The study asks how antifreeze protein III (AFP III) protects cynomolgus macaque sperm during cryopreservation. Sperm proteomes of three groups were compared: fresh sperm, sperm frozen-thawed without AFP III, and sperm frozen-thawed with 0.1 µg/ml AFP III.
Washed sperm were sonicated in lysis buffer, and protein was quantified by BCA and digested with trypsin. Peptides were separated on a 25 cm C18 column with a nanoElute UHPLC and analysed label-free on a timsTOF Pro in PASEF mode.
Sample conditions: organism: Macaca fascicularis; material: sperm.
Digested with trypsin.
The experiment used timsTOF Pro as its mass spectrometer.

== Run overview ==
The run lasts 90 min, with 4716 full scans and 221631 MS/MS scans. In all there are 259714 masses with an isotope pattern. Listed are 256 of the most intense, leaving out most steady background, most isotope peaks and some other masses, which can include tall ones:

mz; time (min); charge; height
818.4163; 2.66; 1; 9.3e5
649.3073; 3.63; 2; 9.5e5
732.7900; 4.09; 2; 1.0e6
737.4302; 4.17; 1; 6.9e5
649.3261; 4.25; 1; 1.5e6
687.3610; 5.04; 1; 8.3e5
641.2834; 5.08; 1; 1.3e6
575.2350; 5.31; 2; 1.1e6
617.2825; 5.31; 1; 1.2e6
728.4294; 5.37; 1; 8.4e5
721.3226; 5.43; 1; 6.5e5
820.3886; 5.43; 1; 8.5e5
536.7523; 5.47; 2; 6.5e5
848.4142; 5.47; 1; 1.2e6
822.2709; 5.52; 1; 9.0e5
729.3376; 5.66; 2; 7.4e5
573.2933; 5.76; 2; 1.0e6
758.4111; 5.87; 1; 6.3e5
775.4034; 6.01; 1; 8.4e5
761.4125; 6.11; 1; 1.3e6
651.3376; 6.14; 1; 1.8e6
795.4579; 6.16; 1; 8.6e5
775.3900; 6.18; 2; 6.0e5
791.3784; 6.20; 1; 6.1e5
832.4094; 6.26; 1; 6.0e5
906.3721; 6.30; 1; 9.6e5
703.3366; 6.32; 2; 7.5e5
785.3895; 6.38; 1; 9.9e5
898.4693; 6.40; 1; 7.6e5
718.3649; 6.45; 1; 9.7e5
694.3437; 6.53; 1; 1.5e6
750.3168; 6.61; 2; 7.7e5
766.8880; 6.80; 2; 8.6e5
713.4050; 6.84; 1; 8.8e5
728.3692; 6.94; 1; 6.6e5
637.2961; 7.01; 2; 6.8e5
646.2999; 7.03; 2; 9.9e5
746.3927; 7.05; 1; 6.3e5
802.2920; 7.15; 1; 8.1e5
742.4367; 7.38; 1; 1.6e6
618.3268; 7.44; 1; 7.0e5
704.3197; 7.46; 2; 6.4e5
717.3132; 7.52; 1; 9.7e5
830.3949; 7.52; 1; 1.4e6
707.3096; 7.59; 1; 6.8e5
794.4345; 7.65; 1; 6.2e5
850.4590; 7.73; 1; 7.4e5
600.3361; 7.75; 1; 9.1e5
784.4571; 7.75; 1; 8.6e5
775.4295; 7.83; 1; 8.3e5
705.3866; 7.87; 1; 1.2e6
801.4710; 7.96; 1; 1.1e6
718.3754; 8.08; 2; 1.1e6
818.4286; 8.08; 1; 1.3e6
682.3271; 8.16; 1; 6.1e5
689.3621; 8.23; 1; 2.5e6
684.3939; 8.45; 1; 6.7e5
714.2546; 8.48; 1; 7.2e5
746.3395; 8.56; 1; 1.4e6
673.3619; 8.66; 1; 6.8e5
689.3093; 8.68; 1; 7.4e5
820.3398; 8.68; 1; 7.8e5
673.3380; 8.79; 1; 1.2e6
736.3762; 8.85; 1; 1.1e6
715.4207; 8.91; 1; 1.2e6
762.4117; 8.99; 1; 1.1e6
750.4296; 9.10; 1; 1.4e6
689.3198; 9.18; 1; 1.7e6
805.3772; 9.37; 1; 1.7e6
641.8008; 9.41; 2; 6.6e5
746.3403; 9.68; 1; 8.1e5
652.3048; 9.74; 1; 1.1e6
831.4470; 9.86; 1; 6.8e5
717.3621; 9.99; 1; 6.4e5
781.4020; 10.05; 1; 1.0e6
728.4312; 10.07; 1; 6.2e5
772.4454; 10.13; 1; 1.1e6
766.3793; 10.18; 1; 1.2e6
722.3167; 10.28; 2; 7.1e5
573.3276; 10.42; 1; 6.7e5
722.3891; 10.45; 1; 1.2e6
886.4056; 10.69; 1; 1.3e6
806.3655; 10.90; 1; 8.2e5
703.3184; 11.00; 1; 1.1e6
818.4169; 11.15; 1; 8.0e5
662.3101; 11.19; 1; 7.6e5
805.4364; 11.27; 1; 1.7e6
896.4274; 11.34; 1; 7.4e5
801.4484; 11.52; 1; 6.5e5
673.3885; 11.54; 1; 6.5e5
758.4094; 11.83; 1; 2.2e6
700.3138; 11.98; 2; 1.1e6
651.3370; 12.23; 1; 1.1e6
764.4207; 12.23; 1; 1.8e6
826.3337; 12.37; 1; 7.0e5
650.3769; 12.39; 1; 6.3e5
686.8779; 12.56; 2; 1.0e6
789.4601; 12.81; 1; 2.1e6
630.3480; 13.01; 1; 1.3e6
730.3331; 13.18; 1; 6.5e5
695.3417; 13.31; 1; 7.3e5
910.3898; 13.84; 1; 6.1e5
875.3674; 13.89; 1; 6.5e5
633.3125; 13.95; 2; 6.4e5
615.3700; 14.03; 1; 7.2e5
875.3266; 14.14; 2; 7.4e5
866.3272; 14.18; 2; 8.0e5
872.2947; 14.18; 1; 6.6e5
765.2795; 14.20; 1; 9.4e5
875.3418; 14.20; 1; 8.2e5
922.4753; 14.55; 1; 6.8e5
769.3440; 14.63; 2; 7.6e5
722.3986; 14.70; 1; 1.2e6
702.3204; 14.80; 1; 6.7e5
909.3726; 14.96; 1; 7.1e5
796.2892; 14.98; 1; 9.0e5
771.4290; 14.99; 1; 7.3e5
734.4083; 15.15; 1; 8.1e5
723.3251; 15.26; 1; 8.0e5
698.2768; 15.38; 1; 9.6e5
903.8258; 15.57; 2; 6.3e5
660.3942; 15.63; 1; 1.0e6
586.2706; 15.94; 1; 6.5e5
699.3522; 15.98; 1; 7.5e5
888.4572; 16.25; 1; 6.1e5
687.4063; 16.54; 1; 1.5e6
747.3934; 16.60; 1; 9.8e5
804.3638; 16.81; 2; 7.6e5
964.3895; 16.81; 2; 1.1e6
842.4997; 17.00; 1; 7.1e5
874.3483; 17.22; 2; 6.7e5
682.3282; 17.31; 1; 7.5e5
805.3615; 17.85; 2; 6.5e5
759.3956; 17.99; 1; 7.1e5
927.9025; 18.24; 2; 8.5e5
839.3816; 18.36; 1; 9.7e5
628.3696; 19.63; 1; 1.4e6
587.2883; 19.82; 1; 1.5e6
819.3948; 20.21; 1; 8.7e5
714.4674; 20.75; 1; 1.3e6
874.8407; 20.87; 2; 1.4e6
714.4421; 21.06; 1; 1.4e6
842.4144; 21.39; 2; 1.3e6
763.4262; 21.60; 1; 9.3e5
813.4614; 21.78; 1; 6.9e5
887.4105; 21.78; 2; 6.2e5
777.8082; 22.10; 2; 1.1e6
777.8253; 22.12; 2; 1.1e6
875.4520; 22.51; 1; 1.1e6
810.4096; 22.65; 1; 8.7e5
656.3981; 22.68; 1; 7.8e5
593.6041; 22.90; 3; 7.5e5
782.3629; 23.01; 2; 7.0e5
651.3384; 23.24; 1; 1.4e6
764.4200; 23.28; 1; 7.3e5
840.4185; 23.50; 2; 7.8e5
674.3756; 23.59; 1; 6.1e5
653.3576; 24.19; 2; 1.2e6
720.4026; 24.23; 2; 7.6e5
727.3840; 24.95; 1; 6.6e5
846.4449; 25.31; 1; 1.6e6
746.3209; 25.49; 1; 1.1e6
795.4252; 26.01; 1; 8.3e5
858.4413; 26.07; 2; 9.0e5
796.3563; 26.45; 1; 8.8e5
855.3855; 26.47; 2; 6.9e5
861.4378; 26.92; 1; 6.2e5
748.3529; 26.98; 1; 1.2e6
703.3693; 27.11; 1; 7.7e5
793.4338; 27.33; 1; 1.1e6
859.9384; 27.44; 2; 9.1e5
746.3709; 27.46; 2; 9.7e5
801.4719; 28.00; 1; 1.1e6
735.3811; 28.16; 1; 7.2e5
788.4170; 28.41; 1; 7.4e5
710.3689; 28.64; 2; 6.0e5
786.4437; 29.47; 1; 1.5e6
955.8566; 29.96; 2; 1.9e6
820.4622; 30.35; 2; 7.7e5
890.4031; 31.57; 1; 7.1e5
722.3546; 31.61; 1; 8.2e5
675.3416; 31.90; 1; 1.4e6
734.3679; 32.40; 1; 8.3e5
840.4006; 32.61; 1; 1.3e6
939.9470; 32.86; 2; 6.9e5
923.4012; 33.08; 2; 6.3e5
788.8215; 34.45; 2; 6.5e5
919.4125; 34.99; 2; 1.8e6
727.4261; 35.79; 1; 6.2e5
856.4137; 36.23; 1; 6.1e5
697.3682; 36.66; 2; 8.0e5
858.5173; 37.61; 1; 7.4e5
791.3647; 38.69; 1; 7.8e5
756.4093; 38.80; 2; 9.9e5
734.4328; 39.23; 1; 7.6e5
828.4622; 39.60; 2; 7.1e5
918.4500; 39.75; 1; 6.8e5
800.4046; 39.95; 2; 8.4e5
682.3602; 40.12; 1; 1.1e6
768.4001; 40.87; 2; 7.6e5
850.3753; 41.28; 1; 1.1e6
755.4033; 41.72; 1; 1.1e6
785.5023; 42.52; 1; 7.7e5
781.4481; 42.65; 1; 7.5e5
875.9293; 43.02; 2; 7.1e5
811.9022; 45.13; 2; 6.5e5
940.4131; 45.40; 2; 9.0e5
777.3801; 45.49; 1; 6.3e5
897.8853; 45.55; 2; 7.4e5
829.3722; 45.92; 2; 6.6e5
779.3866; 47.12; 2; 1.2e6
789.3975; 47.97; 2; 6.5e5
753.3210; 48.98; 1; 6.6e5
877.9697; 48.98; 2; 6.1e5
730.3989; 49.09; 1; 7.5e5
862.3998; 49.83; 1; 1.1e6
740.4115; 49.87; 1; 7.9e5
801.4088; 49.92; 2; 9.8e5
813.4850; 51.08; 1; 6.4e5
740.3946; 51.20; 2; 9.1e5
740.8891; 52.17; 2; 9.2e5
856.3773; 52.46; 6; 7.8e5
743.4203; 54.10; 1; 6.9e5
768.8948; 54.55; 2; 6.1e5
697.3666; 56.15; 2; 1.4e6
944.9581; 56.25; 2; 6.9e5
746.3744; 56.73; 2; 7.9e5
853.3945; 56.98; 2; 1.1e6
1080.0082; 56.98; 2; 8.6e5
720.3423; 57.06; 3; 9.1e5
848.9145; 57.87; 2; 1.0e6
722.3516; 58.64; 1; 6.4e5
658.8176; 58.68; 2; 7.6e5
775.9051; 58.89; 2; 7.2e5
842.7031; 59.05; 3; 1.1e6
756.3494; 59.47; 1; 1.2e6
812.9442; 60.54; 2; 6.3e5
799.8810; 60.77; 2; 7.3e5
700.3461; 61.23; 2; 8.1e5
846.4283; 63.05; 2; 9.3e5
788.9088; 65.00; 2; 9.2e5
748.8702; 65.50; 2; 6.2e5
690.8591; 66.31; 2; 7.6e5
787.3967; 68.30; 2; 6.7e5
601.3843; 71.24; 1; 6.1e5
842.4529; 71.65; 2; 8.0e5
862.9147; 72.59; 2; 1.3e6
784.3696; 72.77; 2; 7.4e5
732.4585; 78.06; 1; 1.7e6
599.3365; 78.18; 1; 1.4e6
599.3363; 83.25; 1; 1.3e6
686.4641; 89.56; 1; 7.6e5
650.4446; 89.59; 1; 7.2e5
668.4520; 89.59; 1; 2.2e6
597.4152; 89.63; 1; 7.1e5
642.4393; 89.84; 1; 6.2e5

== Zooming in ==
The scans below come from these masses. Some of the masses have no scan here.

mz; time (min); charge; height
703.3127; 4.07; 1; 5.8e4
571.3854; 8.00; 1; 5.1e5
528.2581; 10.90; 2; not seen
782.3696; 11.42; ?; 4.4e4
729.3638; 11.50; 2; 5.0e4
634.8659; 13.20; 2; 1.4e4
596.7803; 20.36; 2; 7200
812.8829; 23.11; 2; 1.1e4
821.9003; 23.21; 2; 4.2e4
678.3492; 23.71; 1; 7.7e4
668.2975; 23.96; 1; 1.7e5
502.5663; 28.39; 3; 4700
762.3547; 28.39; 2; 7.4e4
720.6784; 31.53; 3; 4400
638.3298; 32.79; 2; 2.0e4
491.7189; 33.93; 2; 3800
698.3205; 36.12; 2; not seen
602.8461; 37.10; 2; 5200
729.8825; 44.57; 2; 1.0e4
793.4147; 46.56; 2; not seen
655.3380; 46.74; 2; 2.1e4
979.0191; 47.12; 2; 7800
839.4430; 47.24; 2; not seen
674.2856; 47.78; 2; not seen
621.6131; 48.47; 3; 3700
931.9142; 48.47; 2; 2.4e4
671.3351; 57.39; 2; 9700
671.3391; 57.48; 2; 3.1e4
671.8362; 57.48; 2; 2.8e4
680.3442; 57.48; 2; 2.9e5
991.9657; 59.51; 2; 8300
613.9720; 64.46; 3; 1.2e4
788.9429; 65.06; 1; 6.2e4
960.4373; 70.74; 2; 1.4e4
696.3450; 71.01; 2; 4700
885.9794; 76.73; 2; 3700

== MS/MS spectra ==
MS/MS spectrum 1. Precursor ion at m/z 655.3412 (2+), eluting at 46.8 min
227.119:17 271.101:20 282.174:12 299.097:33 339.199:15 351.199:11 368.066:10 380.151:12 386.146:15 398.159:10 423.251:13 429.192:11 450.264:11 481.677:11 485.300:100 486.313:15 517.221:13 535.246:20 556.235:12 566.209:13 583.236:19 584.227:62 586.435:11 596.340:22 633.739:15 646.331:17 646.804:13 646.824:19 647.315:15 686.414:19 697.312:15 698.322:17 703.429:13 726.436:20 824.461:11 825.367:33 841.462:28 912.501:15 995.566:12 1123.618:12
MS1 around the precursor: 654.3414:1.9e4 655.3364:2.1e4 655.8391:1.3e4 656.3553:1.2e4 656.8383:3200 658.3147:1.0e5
Proposed peptide: none found

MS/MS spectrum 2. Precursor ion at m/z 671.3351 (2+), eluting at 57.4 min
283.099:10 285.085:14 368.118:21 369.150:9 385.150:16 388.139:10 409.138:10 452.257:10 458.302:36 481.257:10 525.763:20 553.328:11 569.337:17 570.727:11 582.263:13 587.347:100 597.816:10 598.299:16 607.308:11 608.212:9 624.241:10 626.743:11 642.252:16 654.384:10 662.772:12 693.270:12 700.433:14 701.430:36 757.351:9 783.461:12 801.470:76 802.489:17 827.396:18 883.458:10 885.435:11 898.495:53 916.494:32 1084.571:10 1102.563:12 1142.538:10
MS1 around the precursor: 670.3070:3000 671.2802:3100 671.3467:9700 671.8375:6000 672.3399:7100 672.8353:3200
Proposed peptide: EQWD(-h2o)TIEGLIR
Conf.: moderate
Runners-up: E(-h2o)QWDTIEGLIR (very weak)
The doubt is over which residue is modified.
What each peak is for the leading candidate:
ion	m/z
y4	458.302
y5 +E	587.347
y6 +I	700.433
y7 +T	801.470
y8 +D(-h2o)	898.495
y9 +W	1084.571
b5	642.252
y5-H2O	569.337
y7-H2O	783.461
y10-H2O²⁺	597.816
y10-NH3²⁺	598.299
b5-H2O	624.241
internal WD(-h2o)T	385.150

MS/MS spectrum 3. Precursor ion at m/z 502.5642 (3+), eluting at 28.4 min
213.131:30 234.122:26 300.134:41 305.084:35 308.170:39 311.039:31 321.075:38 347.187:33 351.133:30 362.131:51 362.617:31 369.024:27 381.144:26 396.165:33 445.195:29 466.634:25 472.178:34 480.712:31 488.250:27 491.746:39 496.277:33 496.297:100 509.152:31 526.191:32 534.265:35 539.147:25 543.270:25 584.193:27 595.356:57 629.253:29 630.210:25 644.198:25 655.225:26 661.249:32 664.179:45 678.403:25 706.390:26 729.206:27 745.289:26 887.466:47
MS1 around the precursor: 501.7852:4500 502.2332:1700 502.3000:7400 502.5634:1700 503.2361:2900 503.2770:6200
Proposed peptide: GESFES(-h2o)YEVAHLR
Conf.: very weak
Runners-up: GESFE(-h2o)SYEVAHLR (very weak)
The doubt is over which residue is modified.
What each peak is for the leading candidate:
ion	m/z
y3²⁺ +HLR	213.131
y4 +A	496.297
y5 +V	595.356
y7 +YE	887.466
y9²⁺ +ES(-h2o)	543.270
y6-H2O	706.390
y9-H2O²⁺	534.265
internal VAH	308.170
internal ES(-h2o)Y	362.131

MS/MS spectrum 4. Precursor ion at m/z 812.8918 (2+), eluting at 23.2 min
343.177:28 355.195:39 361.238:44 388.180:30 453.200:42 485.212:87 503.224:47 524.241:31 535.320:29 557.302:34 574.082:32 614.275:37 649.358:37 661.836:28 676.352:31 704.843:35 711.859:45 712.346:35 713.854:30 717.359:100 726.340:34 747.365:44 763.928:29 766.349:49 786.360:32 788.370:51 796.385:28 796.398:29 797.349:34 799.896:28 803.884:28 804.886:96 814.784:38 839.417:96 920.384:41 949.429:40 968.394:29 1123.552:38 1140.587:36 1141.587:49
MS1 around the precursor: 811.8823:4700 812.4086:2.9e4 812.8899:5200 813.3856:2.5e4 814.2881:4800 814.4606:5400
Proposed peptide: MAT(-h2o)QASTLYSNNITK
Conf.: very weak
What each peak is:
ion	m/z
y3 +ITK	361.238
y6 +SNN	676.352
y7 +Y	839.417
y10 +STL	1140.587
y13²⁺ +T(-h2o)QA	711.859
y14²⁺ +A	747.365
b5	485.212
b8 +STL	786.360
b9 +Y	949.429
y10-NH3	1123.552
y12-NH3²⁺	661.836
parent-H2O²⁺	803.884
internal QAST	388.180
y10 13C	1141.587

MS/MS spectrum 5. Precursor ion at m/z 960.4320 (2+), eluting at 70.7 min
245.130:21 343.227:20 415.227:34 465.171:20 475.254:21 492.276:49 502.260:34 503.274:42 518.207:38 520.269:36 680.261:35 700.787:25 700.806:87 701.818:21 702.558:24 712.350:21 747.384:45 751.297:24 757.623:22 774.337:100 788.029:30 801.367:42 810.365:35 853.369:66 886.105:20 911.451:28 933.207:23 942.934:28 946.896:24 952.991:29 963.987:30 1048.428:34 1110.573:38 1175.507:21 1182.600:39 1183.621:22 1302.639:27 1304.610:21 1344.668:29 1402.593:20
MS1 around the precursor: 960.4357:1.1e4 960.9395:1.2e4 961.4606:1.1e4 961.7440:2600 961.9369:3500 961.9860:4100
Proposed peptide: LTSAFPDS(ph)LYEC(cam)LPVK
Conf.: very weak
Runners-up: LTSAFPDSLY(ph)EC(cam)LPVK (very weak)
The doubt is over which residue is modified.
What each peak is for the leading candidate:
ion	m/z
y3 +PVK	343.227
y11²⁺	700.806
y12²⁺ +F	774.337
y14²⁺ +SA	853.369
b5	520.269
y11-H3PO4	1302.639
b5-H2O	502.260
b8-H3PO4	801.367
a5	492.276
parent-H3PO4²⁺	911.451

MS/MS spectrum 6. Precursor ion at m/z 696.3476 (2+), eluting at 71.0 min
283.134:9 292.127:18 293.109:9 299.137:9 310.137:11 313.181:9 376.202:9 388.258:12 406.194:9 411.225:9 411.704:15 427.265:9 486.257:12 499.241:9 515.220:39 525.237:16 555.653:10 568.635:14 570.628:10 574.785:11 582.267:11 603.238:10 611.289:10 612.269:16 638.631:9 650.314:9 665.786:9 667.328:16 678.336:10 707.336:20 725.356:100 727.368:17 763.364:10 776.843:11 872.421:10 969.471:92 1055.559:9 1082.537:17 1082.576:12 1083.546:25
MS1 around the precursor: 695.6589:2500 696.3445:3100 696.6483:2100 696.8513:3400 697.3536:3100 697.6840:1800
Proposed peptide: HTFEPLPFLQY
Conf.: very strong
What each peak is:
ion	m/z
y2 +QY	310.137
y5 +PFL	667.328
b4	515.220
b5 +P	612.269
b6 +L	725.356
b7²⁺ +P	411.704
b8 +F	969.471
b9 +L	1082.537
y2-H2O	292.127
y2-NH3	293.109
y3-NH3	406.194
y5-NH3	650.314
b6-H2O	707.336

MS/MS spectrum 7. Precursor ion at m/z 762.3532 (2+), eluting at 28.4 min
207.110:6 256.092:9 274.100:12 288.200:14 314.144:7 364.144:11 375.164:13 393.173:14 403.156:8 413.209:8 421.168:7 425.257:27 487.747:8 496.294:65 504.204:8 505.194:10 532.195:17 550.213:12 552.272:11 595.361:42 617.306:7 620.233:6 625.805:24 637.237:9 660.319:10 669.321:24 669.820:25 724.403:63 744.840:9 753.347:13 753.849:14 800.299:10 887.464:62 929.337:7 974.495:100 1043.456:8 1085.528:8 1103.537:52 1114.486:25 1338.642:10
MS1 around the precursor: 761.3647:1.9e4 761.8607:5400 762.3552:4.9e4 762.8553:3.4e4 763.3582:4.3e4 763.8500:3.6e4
Proposed peptide: GESFESYEVAHLR
Conf.: very strong
What each peak is:
ion	m/z
y2 +LR	288.200
y3 +H	425.257
y4 +A	496.294
y5 +V	595.361
y6 +E	724.403
y7 +Y	887.464
y8 +S	974.495
y8²⁺	487.747
y9 +E	1103.537
y9²⁺	552.272
y10²⁺ +F	625.805
y11²⁺ +S	669.321
b3 +GES	274.100
b4 +F	421.168
b5 +E	550.213
b6 +S	637.237
b7 +Y	800.299
b8 +E	929.337
y9-H2O	1085.528
y11-H2O²⁺	660.319
b3-H2O	256.092
b4-H2O	403.156
b5-H2O	532.195
a4	393.173
parent-H2O²⁺	753.347
internal ESF	364.144
y11²⁺ 13C	669.820
parent-H2O²⁺ 13C	753.849

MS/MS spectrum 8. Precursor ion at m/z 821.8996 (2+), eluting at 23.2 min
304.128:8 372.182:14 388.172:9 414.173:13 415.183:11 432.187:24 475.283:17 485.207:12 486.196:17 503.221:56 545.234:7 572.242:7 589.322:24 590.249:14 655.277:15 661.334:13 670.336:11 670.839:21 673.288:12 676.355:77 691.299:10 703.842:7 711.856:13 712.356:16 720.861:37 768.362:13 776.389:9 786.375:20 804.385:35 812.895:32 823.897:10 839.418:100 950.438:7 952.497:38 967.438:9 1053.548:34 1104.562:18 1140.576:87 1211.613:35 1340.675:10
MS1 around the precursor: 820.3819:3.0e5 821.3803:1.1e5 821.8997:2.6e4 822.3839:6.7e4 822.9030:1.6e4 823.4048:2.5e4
Proposed peptide: MATQASTLYSNNITK
Conf.: very strong
What each peak is:
ion	m/z
y4	475.283
y5 +N	589.322
y6 +S	676.355
y7 +Y	839.418
y8 +L	952.497
y9 +T	1053.548
y10 +S	1140.576
y11 +A	1211.613
y12²⁺ +Q	670.336
y13²⁺ +T	720.861
b3 +MAT	304.128
b4 +Q	432.187
b5 +A	503.221
b6 +S	590.249
b7 +T	691.299
b8 +L	804.385
b9 +Y	967.438
y12-H2O²⁺	661.334
y13-H2O²⁺	711.856
y13-NH3²⁺	712.356
b4-H2O	414.173
b5-H2O	485.207
b5-NH3	486.196
b6-H2O	572.242
b7-H2O	673.288
b8-H2O	786.375
a8	776.389
parent-H2O²⁺	812.895
internal ATQA	372.182

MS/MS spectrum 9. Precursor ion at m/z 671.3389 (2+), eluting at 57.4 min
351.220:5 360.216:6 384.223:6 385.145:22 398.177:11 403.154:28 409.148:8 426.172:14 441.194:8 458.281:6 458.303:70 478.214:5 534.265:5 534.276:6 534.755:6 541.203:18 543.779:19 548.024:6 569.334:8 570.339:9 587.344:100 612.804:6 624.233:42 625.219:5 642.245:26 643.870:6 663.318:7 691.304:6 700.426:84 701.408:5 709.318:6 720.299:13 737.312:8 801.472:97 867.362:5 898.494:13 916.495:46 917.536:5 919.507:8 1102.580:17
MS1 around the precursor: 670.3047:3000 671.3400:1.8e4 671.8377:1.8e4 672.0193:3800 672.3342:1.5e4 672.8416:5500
Proposed peptide: (pyro)-EQWDTIEGLIR
Conf.: moderate
What each peak is:
ion	m/z
y4	458.303
y5 +E	587.344
y6 +I	700.426
y7 +T	801.472
y8 +D	916.495
y9 +W	1102.580
b3 +(pyro)-EQW	426.172
b4 +D	541.203
b5 +T	642.245
y5-H2O	569.334
y8-H2O	898.494
b3-NH3	409.148
b5-H2O	624.233
b5-NH3	625.219
b6-H2O	737.312
a3	398.177
internal WDT-H2O	385.145
internal WDT	403.154

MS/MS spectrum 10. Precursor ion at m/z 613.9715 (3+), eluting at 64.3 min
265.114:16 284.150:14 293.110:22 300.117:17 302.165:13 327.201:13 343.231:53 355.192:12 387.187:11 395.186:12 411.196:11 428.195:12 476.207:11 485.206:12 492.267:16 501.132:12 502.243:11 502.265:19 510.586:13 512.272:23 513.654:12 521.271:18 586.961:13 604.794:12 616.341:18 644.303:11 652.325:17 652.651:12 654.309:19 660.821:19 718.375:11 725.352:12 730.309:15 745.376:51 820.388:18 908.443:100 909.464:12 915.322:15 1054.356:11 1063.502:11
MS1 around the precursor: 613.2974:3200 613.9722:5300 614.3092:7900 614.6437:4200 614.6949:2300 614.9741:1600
Proposed peptide: LTSAFPDSLYEC(cam)LPVK
Conf.: strong
What each peak is:
ion	m/z
y3 +PVK	343.231
y5 +C(cam)L	616.341
y6 +E	745.376
y7 +Y	908.443
y11²⁺	660.821
b3 +LTS	302.165
y12-H2O²⁺	725.352
b4-H2O	355.192
b5-H2O	502.265
internal PDS	300.117

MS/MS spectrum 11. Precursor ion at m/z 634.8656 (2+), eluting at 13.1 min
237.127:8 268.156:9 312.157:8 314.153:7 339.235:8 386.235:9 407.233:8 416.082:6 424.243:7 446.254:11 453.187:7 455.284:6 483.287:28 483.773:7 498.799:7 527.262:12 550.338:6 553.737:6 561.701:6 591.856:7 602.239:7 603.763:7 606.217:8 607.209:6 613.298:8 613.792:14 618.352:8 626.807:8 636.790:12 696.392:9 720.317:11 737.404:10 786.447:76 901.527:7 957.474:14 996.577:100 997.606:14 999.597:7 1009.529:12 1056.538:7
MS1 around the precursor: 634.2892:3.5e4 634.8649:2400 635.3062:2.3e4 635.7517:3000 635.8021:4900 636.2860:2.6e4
Proposed peptide: SGKPIPAC(cam)VVLK
Conf.: weak
What each peak is:
ion	m/z
y5	618.352
y7 +PA	786.447
y9 +PI	996.577
y9²⁺	498.799
b5	483.287
b10	1009.529
internal KPI	339.235
internal PAC(cam)VV	527.262

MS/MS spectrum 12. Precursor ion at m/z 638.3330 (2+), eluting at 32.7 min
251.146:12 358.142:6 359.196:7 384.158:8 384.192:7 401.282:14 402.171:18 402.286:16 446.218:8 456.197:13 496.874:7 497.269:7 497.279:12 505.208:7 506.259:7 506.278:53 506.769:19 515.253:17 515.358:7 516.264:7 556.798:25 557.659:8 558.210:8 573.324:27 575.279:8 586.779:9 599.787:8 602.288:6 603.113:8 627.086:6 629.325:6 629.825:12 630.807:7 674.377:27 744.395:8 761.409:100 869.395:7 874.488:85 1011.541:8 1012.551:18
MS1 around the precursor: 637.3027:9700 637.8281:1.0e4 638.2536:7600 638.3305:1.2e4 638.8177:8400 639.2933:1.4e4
Proposed peptide: YTHLSTGDLLR
Conf.: very strong
What each peak is:
ion	m/z
y3 +LLR	401.282
y5 +GD	573.324
y6 +T	674.377
y7 +S	761.409
y8 +L	874.488
y9 +H	1011.541
y9²⁺	506.278
y10²⁺ +T	556.798
b3 +YTH	402.171
b4 +L	515.253
b5 +S	602.288
y7-NH3	744.395
y9-H2O²⁺	497.279
b3-H2O	384.158
parent-H2O²⁺	629.325
parent-NH3²⁺	629.825
internal HL	251.146

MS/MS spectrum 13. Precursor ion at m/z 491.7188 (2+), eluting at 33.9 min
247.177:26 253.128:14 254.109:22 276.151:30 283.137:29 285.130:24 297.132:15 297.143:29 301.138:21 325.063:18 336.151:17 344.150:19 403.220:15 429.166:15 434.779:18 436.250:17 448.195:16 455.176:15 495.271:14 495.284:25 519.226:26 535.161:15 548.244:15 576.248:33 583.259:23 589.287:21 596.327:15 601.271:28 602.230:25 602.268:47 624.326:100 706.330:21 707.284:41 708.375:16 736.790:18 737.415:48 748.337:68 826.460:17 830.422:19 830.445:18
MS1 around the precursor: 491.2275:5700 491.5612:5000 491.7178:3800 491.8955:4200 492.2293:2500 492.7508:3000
Proposed peptide: SFFHGMEK
Conf.: very strong
What each peak is:
ion	m/z
y2 +EK	276.151
y5 +HGM	601.271
y5²⁺	301.138
y6 +F	748.337
y7²⁺ +F	448.195
b4	519.226
b5 +G	576.248
b6 +M	707.284
y5-H2O	583.259

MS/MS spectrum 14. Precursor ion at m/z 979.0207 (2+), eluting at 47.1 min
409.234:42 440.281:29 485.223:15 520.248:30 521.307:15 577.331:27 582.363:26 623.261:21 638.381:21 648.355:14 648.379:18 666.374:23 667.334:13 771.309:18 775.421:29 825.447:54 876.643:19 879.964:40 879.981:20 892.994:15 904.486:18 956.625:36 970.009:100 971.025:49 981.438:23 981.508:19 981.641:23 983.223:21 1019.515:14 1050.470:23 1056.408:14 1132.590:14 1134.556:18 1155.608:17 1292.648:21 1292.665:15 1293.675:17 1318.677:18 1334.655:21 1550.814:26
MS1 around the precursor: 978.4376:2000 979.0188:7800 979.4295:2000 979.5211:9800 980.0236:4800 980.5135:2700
Proposed peptide: PTPIGTVHTDLPSQPQLR
Conf.: moderate
What each peak is:
ion	m/z
y7	825.447
y16²⁺	879.981
b4	409.234
b7 +GTV	666.374
b9 +HT	904.486
b10 +D	1019.515
b11 +L	1132.590
b7-H2O	648.379
a7	638.381
parent-H2O²⁺	970.009

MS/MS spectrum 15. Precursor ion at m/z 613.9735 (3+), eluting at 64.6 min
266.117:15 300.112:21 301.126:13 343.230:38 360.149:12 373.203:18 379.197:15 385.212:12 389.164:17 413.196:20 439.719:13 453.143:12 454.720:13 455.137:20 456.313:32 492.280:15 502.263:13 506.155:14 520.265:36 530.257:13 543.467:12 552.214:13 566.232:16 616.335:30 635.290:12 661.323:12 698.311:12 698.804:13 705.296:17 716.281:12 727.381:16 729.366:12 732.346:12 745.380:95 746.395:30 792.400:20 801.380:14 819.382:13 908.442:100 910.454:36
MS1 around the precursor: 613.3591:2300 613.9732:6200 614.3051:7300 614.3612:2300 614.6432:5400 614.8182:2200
The same precursor as scan 10 and at about the same time. The peaks in common include scan 10's y3, y5, y6 and y7.
Proposed peptide: LTSAFPDSLYEC(cam)LPVK
Conf.: strong
What each peak is:
ion	m/z
y3 +PVK	343.230
y4 +L	456.313
y5 +C(cam)	616.335
y6 +E	745.380
y7 +Y	908.442
y7²⁺	454.720
b4	373.203
b5 +F	520.265
b7 +PD	732.346
b8 +S	819.382
b5-H2O	502.263
internal PDS	300.112
internal FPD	360.149
internal PDSL	413.196
internal PDSLYE	705.296

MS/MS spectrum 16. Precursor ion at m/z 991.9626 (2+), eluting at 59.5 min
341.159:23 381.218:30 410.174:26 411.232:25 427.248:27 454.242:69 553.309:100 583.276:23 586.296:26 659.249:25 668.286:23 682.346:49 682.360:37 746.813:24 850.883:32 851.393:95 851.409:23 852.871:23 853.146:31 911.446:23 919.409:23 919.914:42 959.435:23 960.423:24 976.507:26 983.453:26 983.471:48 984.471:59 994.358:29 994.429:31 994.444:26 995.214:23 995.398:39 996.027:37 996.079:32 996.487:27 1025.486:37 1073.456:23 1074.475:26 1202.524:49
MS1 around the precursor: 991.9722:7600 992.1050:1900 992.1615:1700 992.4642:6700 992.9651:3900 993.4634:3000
Proposed peptide: PWGIVEVENPGHC(cam)DFVK
Conf.: moderate
What each peak is:
ion	m/z
y8	959.435
y10 +EN	1202.524
b3 +PWG	341.159
b4 +I	454.242
b5 +V	553.309
b6 +E	682.360
parent-NH3²⁺	983.453

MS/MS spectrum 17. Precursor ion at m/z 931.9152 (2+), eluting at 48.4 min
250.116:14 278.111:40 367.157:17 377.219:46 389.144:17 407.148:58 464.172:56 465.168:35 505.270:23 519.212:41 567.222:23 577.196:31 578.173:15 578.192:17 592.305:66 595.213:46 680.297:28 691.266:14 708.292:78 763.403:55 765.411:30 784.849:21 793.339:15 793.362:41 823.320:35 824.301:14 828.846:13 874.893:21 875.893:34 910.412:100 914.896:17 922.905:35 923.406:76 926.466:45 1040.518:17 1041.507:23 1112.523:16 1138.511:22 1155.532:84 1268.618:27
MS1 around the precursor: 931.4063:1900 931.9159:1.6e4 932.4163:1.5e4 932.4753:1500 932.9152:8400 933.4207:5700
Proposed peptide: NYEGMIDNYK(carb)SQVMK
Conf.: strong
What each peak is:
ion	m/z
y3 +VMK	377.219
y4 +Q	505.270
y5 +S	592.305
y6 +K(carb)	763.403
y7 +Y	926.466
y8 +N	1040.518
y9 +D	1155.532
y10 +I	1268.618
y13²⁺ +EGM	793.362
y14²⁺ +Y	874.893
b2 +NY	278.111
b3 +E	407.148
b4 +G	464.172
b5 +M	595.213
b6 +I	708.292
b7 +D	823.320
b13²⁺	793.339
y9-NH3	1138.511
y13-NH3²⁺	784.849
b3-H2O	389.144
b5-H2O	577.196
b5-NH3	578.192
b6-NH3	691.266
a2	250.116
a6	680.297
parent-H2O²⁺	922.905
parent-NH3²⁺	923.406

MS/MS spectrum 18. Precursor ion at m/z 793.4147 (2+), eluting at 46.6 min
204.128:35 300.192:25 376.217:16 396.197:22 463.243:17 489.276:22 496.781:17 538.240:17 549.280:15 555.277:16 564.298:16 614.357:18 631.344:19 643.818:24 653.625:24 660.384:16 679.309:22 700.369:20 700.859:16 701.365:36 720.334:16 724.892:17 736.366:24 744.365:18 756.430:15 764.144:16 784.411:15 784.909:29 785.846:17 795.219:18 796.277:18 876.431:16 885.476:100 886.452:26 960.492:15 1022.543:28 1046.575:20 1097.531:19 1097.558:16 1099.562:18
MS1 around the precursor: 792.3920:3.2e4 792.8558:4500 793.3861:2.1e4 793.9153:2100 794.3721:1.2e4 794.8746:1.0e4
Proposed peptide: SVIYTHPEVAWVGK
Conf.: weak
What each peak is:
ion	m/z
y4	489.276
y8	885.476
y9 +H	1022.543
y11²⁺ +YT	643.818
y12²⁺ +I	700.369
b3 +SVI	300.192
b5 +YT	564.298
b6 +H	701.365
b10	1097.558
b10²⁺	549.280
parent-H2O²⁺	784.411
parent-NH3²⁺	784.909

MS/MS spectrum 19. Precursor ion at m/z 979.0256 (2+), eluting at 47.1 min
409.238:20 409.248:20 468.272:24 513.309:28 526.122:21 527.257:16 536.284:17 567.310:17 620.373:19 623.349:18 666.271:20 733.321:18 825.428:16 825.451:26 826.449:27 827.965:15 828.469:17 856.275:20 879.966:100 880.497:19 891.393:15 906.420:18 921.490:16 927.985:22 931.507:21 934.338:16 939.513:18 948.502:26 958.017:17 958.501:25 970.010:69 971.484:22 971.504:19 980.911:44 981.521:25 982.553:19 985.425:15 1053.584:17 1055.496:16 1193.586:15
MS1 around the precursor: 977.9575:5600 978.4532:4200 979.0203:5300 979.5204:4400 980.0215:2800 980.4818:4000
Proposed peptide: PTPIGTVHTDLPSQPQLR
Conf.: very weak
What each peak is:
ion	m/z
y4	513.309
y7 +PSQ	825.451
y9 +DL	1053.584
y16²⁺	879.966
b4	409.248
b6 +GT	567.310
y17-H2O²⁺	921.490
parent-H2O²⁺	970.010
y7 13C	826.449

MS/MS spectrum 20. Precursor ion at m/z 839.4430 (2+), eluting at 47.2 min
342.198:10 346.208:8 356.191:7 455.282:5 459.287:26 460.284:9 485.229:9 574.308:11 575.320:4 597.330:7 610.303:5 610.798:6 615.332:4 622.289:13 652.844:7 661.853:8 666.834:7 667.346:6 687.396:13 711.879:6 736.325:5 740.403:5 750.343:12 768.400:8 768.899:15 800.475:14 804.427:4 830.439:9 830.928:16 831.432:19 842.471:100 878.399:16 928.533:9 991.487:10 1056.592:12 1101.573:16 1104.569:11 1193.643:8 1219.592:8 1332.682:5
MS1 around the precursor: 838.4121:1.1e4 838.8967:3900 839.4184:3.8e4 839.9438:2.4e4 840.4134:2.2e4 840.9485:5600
Proposed peptide: AAGGVEHQQLLDLAQK
Conf.: very strong
What each peak is:
ion	m/z
y3 +AQK	346.208
y4 +L	459.287
y5 +D	574.308
y6 +L	687.396
y7 +L	800.475
y8 +Q	928.533
y9 +Q	1056.592
y10 +H	1193.643
y10²⁺	597.330
y11²⁺ +E	661.853
y14²⁺ +GGV	768.400
b5	356.191
b6 +E	485.229
b7 +H	622.289
b8 +Q	750.343
b9 +Q	878.399
b10 +L	991.487
b11 +L	1104.569
b12 +D	1219.592
b12²⁺	610.303
b13 +L	1332.682
b13²⁺	666.834
y11-H2O²⁺	652.844
parent-H2O²⁺	830.439
parent-NH3²⁺	830.928
internal LLD	342.198
internal LLDL	455.282
parent-NH3²⁺ 13C	831.432

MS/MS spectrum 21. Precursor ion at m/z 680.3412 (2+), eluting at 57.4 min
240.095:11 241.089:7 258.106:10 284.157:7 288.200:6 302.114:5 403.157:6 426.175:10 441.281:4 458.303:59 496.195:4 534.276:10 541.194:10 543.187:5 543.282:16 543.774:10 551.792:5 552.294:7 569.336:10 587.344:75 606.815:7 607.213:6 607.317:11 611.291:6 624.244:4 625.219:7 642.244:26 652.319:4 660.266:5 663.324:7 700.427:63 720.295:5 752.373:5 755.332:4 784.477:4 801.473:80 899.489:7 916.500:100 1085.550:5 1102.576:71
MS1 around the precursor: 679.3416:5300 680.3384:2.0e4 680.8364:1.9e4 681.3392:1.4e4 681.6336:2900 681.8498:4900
Proposed peptide: EQWDTIEGLIR
Conf.: very strong
What each peak is:
ion	m/z
y2 +IR	288.200
y4 +GL	458.303
y5 +E	587.344
y6 +I	700.427
y7 +T	801.473
y8 +D	916.500
y9 +W	1102.576
y9²⁺	551.792
b2 +EQ	258.106
y4-NH3	441.281
y5-H2O	569.336
y9-NH3	1085.550
y9-NH3²⁺	543.282
y10-H2O²⁺	606.815
b2-H2O	240.095
b3-H2O	426.175
b4-H2O	541.194
b5-H2O	642.244
b6-H2O	755.332
internal WDT	403.157
y9²⁺ 13C	552.294

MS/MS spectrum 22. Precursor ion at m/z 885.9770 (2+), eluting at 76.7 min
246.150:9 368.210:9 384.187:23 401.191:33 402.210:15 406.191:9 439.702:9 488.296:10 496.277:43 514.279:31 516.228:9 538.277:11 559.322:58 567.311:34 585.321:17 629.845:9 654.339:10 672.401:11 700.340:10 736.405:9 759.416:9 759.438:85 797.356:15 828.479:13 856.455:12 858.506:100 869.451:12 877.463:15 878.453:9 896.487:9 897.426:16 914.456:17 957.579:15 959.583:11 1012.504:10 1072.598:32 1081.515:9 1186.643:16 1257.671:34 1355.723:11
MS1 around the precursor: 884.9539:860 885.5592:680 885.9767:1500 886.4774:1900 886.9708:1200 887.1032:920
Proposed peptide: GLETIANDVVSLAAK(carb)AR
Conf.: strong
What each peak is:
ion	m/z
y2 +AR	246.150
y4 +AK(carb)	488.296
y5 +A	559.322
y6 +L	672.401
y7 +S	759.438
y8 +V	858.506
y9 +V	957.579
y10 +D	1072.598
y11 +N	1186.643
y12 +A	1257.671
y14²⁺ +TI	736.405
b4	401.191
b5 +I	514.279
b6 +A	585.321
b10	1012.504
b5-H2O	496.277
b6-H2O	567.311
b8-NH3	797.356
parent-NH3²⁺	877.463

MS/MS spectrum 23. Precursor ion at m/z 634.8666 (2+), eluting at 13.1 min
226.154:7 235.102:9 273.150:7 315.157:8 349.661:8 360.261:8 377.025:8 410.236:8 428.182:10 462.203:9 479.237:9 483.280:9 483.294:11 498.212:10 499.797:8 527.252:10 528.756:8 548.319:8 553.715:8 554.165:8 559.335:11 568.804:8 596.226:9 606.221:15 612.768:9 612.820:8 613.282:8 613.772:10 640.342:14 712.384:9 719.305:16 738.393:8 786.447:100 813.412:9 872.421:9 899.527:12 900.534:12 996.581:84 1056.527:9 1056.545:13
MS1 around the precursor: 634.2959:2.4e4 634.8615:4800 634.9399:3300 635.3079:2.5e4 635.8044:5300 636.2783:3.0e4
Proposed peptide: SGKPIPAC(cam)VVLK
Conf.: weak
What each peak is:
ion	m/z
y7	786.447
y8 +I	899.527
y9 +P	996.581
b3 +SGK	273.150
b5 +PI	483.294
internal PAC(cam)VVL	640.342
y8 13C	900.534

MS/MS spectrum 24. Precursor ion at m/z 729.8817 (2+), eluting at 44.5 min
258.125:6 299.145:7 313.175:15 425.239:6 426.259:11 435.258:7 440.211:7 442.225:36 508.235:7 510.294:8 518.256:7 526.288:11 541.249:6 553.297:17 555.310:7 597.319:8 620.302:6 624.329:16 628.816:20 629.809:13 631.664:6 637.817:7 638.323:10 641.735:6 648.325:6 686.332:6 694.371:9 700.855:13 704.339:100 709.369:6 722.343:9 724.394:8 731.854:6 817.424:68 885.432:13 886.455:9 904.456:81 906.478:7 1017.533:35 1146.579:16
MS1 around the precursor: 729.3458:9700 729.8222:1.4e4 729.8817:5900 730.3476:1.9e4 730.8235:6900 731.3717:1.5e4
Proposed peptide: ALQELSIGSQWAR
Conf.: very strong
What each peak is:
ion	m/z
y6	704.339
y7 +I	817.424
y8 +S	904.456
y9 +L	1017.533
y10 +E	1146.579
y11²⁺ +Q	637.817
y12²⁺ +L	694.371
b4	442.225
b5 +L	555.310
y6-H2O	686.332
y8-H2O	886.455
y11-H2O²⁺	628.816
b6-H2O	624.329
y11²⁺ 13C	638.323

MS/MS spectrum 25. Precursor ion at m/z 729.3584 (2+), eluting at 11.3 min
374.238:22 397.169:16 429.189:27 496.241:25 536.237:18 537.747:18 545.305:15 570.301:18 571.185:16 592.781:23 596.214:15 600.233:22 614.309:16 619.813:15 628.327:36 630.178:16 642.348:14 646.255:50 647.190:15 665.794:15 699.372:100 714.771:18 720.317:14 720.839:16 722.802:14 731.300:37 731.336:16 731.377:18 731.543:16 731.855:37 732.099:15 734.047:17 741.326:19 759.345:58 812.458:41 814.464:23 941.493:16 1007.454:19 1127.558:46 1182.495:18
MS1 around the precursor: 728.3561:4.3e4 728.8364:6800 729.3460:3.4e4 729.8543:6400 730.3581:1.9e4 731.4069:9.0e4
Proposed peptide: SDKGEELGPGNVQK
Conf.: very strong
What each peak is:
ion	m/z
y3 +VQK	374.238
y5 +GN	545.305
y6 +P	642.348
y7 +G	699.372
y8 +L	812.458
y9 +E	941.493
y11 +GE	1127.558
y12²⁺ +K	628.327
b6	646.255
b7 +L	759.345
y12-NH3²⁺	619.813
b7-H2O	741.326
parent-NH3²⁺	720.839

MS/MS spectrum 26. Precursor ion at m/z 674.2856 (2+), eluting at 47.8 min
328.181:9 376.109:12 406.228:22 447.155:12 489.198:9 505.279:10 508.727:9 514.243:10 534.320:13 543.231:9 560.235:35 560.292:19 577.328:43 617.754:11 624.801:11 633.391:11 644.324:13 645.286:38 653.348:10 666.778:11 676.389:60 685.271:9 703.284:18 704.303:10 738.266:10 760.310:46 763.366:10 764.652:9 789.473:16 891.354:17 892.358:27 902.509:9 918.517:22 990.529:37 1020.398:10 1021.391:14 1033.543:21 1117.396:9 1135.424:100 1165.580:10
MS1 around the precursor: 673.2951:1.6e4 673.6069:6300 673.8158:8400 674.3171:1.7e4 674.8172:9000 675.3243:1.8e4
Proposed peptide: LVDEMDMMHAR
Conf.: very strong
What each peak is:
ion	m/z
y4	514.243
y5 +M	645.286
y6 +D	760.310
y7 +M	891.354
y8 +E	1020.398
y9 +D	1135.424
y10²⁺ +V	617.754
b3 +LVD	328.181
b6 +EMD	703.284
y9-H2O	1117.396
b6-H2O	685.271

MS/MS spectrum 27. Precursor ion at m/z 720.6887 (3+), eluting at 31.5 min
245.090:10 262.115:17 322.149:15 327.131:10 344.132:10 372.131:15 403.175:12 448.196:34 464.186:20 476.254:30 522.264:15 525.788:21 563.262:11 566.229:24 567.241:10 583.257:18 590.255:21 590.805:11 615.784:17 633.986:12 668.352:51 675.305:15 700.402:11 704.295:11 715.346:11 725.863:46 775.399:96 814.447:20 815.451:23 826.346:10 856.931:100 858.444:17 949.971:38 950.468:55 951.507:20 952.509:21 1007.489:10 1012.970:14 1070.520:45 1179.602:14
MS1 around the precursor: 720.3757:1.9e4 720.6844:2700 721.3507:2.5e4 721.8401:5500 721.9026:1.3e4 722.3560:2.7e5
Proposed peptide: FNWYVDGVEVHNAQTKPR
Conf.: very strong
What each peak is:
ion	m/z
y6	700.402
y7 +N	814.447
y8 +H	951.507
y8²⁺	476.254
y9²⁺ +V	525.788
y10 +E	1179.602
y12²⁺ +GV	668.352
y13²⁺ +D	725.863
y14²⁺ +V	775.399
y15²⁺ +Y	856.931
y16²⁺ +W	949.971
b2 +FN	262.115
b3 +W	448.196
b2-NH3	245.090
internal NWY	464.186
y16²⁺ 13C	950.468
y8 13C	952.509

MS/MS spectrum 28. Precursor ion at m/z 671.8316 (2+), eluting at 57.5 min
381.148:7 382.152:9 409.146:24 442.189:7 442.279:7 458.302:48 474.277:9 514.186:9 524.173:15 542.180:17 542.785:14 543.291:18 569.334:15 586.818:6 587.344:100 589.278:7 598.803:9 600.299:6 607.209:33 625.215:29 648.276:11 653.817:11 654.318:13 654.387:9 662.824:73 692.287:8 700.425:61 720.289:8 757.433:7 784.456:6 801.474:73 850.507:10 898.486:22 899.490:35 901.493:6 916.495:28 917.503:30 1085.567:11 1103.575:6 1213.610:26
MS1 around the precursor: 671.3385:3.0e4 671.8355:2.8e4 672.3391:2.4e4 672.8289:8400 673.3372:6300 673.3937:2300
Proposed peptide: unknown

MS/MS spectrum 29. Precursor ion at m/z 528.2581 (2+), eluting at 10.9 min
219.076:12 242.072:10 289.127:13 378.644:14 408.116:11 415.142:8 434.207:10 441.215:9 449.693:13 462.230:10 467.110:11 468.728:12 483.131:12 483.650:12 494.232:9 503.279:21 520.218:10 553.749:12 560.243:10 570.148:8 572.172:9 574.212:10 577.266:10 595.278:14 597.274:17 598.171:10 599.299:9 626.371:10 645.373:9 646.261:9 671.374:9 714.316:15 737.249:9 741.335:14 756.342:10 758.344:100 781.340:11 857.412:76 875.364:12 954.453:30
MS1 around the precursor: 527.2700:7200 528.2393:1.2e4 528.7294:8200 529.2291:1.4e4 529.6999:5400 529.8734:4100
Proposed peptide: TPVYTTSMR
Conf.: very strong
What each peak is:
ion	m/z
y4	494.232
y5 +T	595.278
y6 +Y	758.344
y7 +V	857.412
y8 +P	954.453
y2-NH3	289.127
y5-H2O	577.266
y6-NH3	741.335
y8-H2O²⁺	468.728
internal SM	219.076

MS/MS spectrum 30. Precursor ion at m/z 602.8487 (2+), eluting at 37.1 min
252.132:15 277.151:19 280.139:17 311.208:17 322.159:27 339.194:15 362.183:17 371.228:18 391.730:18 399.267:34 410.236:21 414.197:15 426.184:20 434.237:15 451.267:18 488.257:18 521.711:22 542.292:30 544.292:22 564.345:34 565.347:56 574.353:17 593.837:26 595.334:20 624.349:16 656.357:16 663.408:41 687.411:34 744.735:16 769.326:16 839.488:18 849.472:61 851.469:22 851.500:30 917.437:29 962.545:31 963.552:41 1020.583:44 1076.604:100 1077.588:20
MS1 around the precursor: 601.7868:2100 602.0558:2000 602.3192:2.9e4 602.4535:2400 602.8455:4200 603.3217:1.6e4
Proposed peptide: KGGIADVLLYR
Conf.: very strong
What each peak is:
ion	m/z
y3 +LYR	451.267
y4 +L	564.345
y5 +V	663.408
y7 +AD	849.472
y8 +I	962.545
y10 +GG	1076.604
b6	542.292
y3-NH3	434.237
b4-NH3	339.194
b5-NH3	410.236
parent-H2O²⁺	593.837

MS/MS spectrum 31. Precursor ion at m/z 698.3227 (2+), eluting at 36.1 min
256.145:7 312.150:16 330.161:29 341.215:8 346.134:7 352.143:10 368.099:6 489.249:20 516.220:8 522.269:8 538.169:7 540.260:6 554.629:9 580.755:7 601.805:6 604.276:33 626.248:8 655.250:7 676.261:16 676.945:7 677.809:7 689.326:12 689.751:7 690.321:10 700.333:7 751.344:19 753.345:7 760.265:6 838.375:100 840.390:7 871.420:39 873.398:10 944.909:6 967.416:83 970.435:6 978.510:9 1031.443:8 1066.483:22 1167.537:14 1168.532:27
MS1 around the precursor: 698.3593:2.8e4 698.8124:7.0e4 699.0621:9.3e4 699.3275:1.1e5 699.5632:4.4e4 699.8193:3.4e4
Proposed peptide: VETVESFDWQR
Conf.: very strong
What each peak is:
ion	m/z
y3 +WQR	489.249
y4 +D	604.276
y5 +F	751.344
y6 +S	838.375
y7 +E	967.416
y8 +V	1066.483
y9 +T	1167.537
b3 +VET	330.161
b3-H2O	312.150
b5-H2O	540.260

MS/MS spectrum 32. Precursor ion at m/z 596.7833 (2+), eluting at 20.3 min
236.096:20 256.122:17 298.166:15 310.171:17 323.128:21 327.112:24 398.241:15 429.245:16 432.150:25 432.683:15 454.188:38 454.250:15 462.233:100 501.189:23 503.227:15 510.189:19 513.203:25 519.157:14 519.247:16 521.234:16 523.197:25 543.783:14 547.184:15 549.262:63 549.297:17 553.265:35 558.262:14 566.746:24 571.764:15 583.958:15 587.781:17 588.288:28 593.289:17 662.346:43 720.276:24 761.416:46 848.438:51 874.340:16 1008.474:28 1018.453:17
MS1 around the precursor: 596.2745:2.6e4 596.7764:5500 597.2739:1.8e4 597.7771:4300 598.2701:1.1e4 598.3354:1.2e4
Proposed peptide: SPC(cam)SVLSPMSK
Conf.: very strong
What each peak is:
ion	m/z
y4	462.233
y5 +S	549.262
y6 +L	662.346
y7 +V	761.416
y8 +S	848.438
y9 +C(cam)	1008.474
y10²⁺ +P	553.265
b4	432.150
b3-H2O	327.112
b5-H2O	513.203
parent-H2O²⁺	587.781

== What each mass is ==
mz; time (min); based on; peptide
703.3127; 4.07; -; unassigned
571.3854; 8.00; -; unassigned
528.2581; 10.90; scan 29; TPVYTTSMR
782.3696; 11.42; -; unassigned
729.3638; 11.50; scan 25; SDKGEELGPGNVQK
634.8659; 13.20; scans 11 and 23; SGKPIPAC(cam)VVLK (uncertain)
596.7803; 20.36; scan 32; SPC(cam)SVLSPMSK
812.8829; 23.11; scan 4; MAT(-h2o)QASTLYSNNITK (only a guess)
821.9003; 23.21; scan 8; MATQASTLYSNNITK
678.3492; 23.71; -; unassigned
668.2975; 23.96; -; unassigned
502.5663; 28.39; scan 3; GESFES(-h2o)YEVAHLR (only a guess)
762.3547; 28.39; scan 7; GESFESYEVAHLR
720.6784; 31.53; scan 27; FNWYVDGVEVHNAQTKPR
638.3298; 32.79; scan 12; YTHLSTGDLLR
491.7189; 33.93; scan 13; SFFHGMEK
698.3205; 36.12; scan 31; VETVESFDWQR
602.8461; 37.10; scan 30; KGGIADVLLYR
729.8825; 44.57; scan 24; ALQELSIGSQWAR
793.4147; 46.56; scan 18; SVIYTHPEVAWVGK (only a guess)
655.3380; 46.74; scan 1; unassigned
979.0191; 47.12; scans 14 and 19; PTPIGTVHTDLPSQPQLR (uncertain)
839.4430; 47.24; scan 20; AAGGVEHQQLLDLAQK
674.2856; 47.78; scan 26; LVDEMDMMHAR
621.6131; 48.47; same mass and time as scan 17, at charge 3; NYEGMIDNYK(carb)SQVMK
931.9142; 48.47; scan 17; NYEGMIDNYK(carb)SQVMK
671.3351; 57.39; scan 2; EQWD(-h2o)TIEGLIR (site uncertain)
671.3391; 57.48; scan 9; (pyro)-EQWDTIEGLIR (uncertain)
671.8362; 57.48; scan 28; unassigned
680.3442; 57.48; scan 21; EQWDTIEGLIR
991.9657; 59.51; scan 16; PWGIVEVENPGHC(cam)DFVK (uncertain)
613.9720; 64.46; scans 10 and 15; LTSAFPDSLYEC(cam)LPVK
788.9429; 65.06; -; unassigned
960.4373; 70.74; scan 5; LTSAFPDS(ph)LYEC(cam)LPVK (only a guess)
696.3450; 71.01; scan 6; HTFEPLPFLQY
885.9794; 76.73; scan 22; GLETIANDVVSLAAK(carb)AR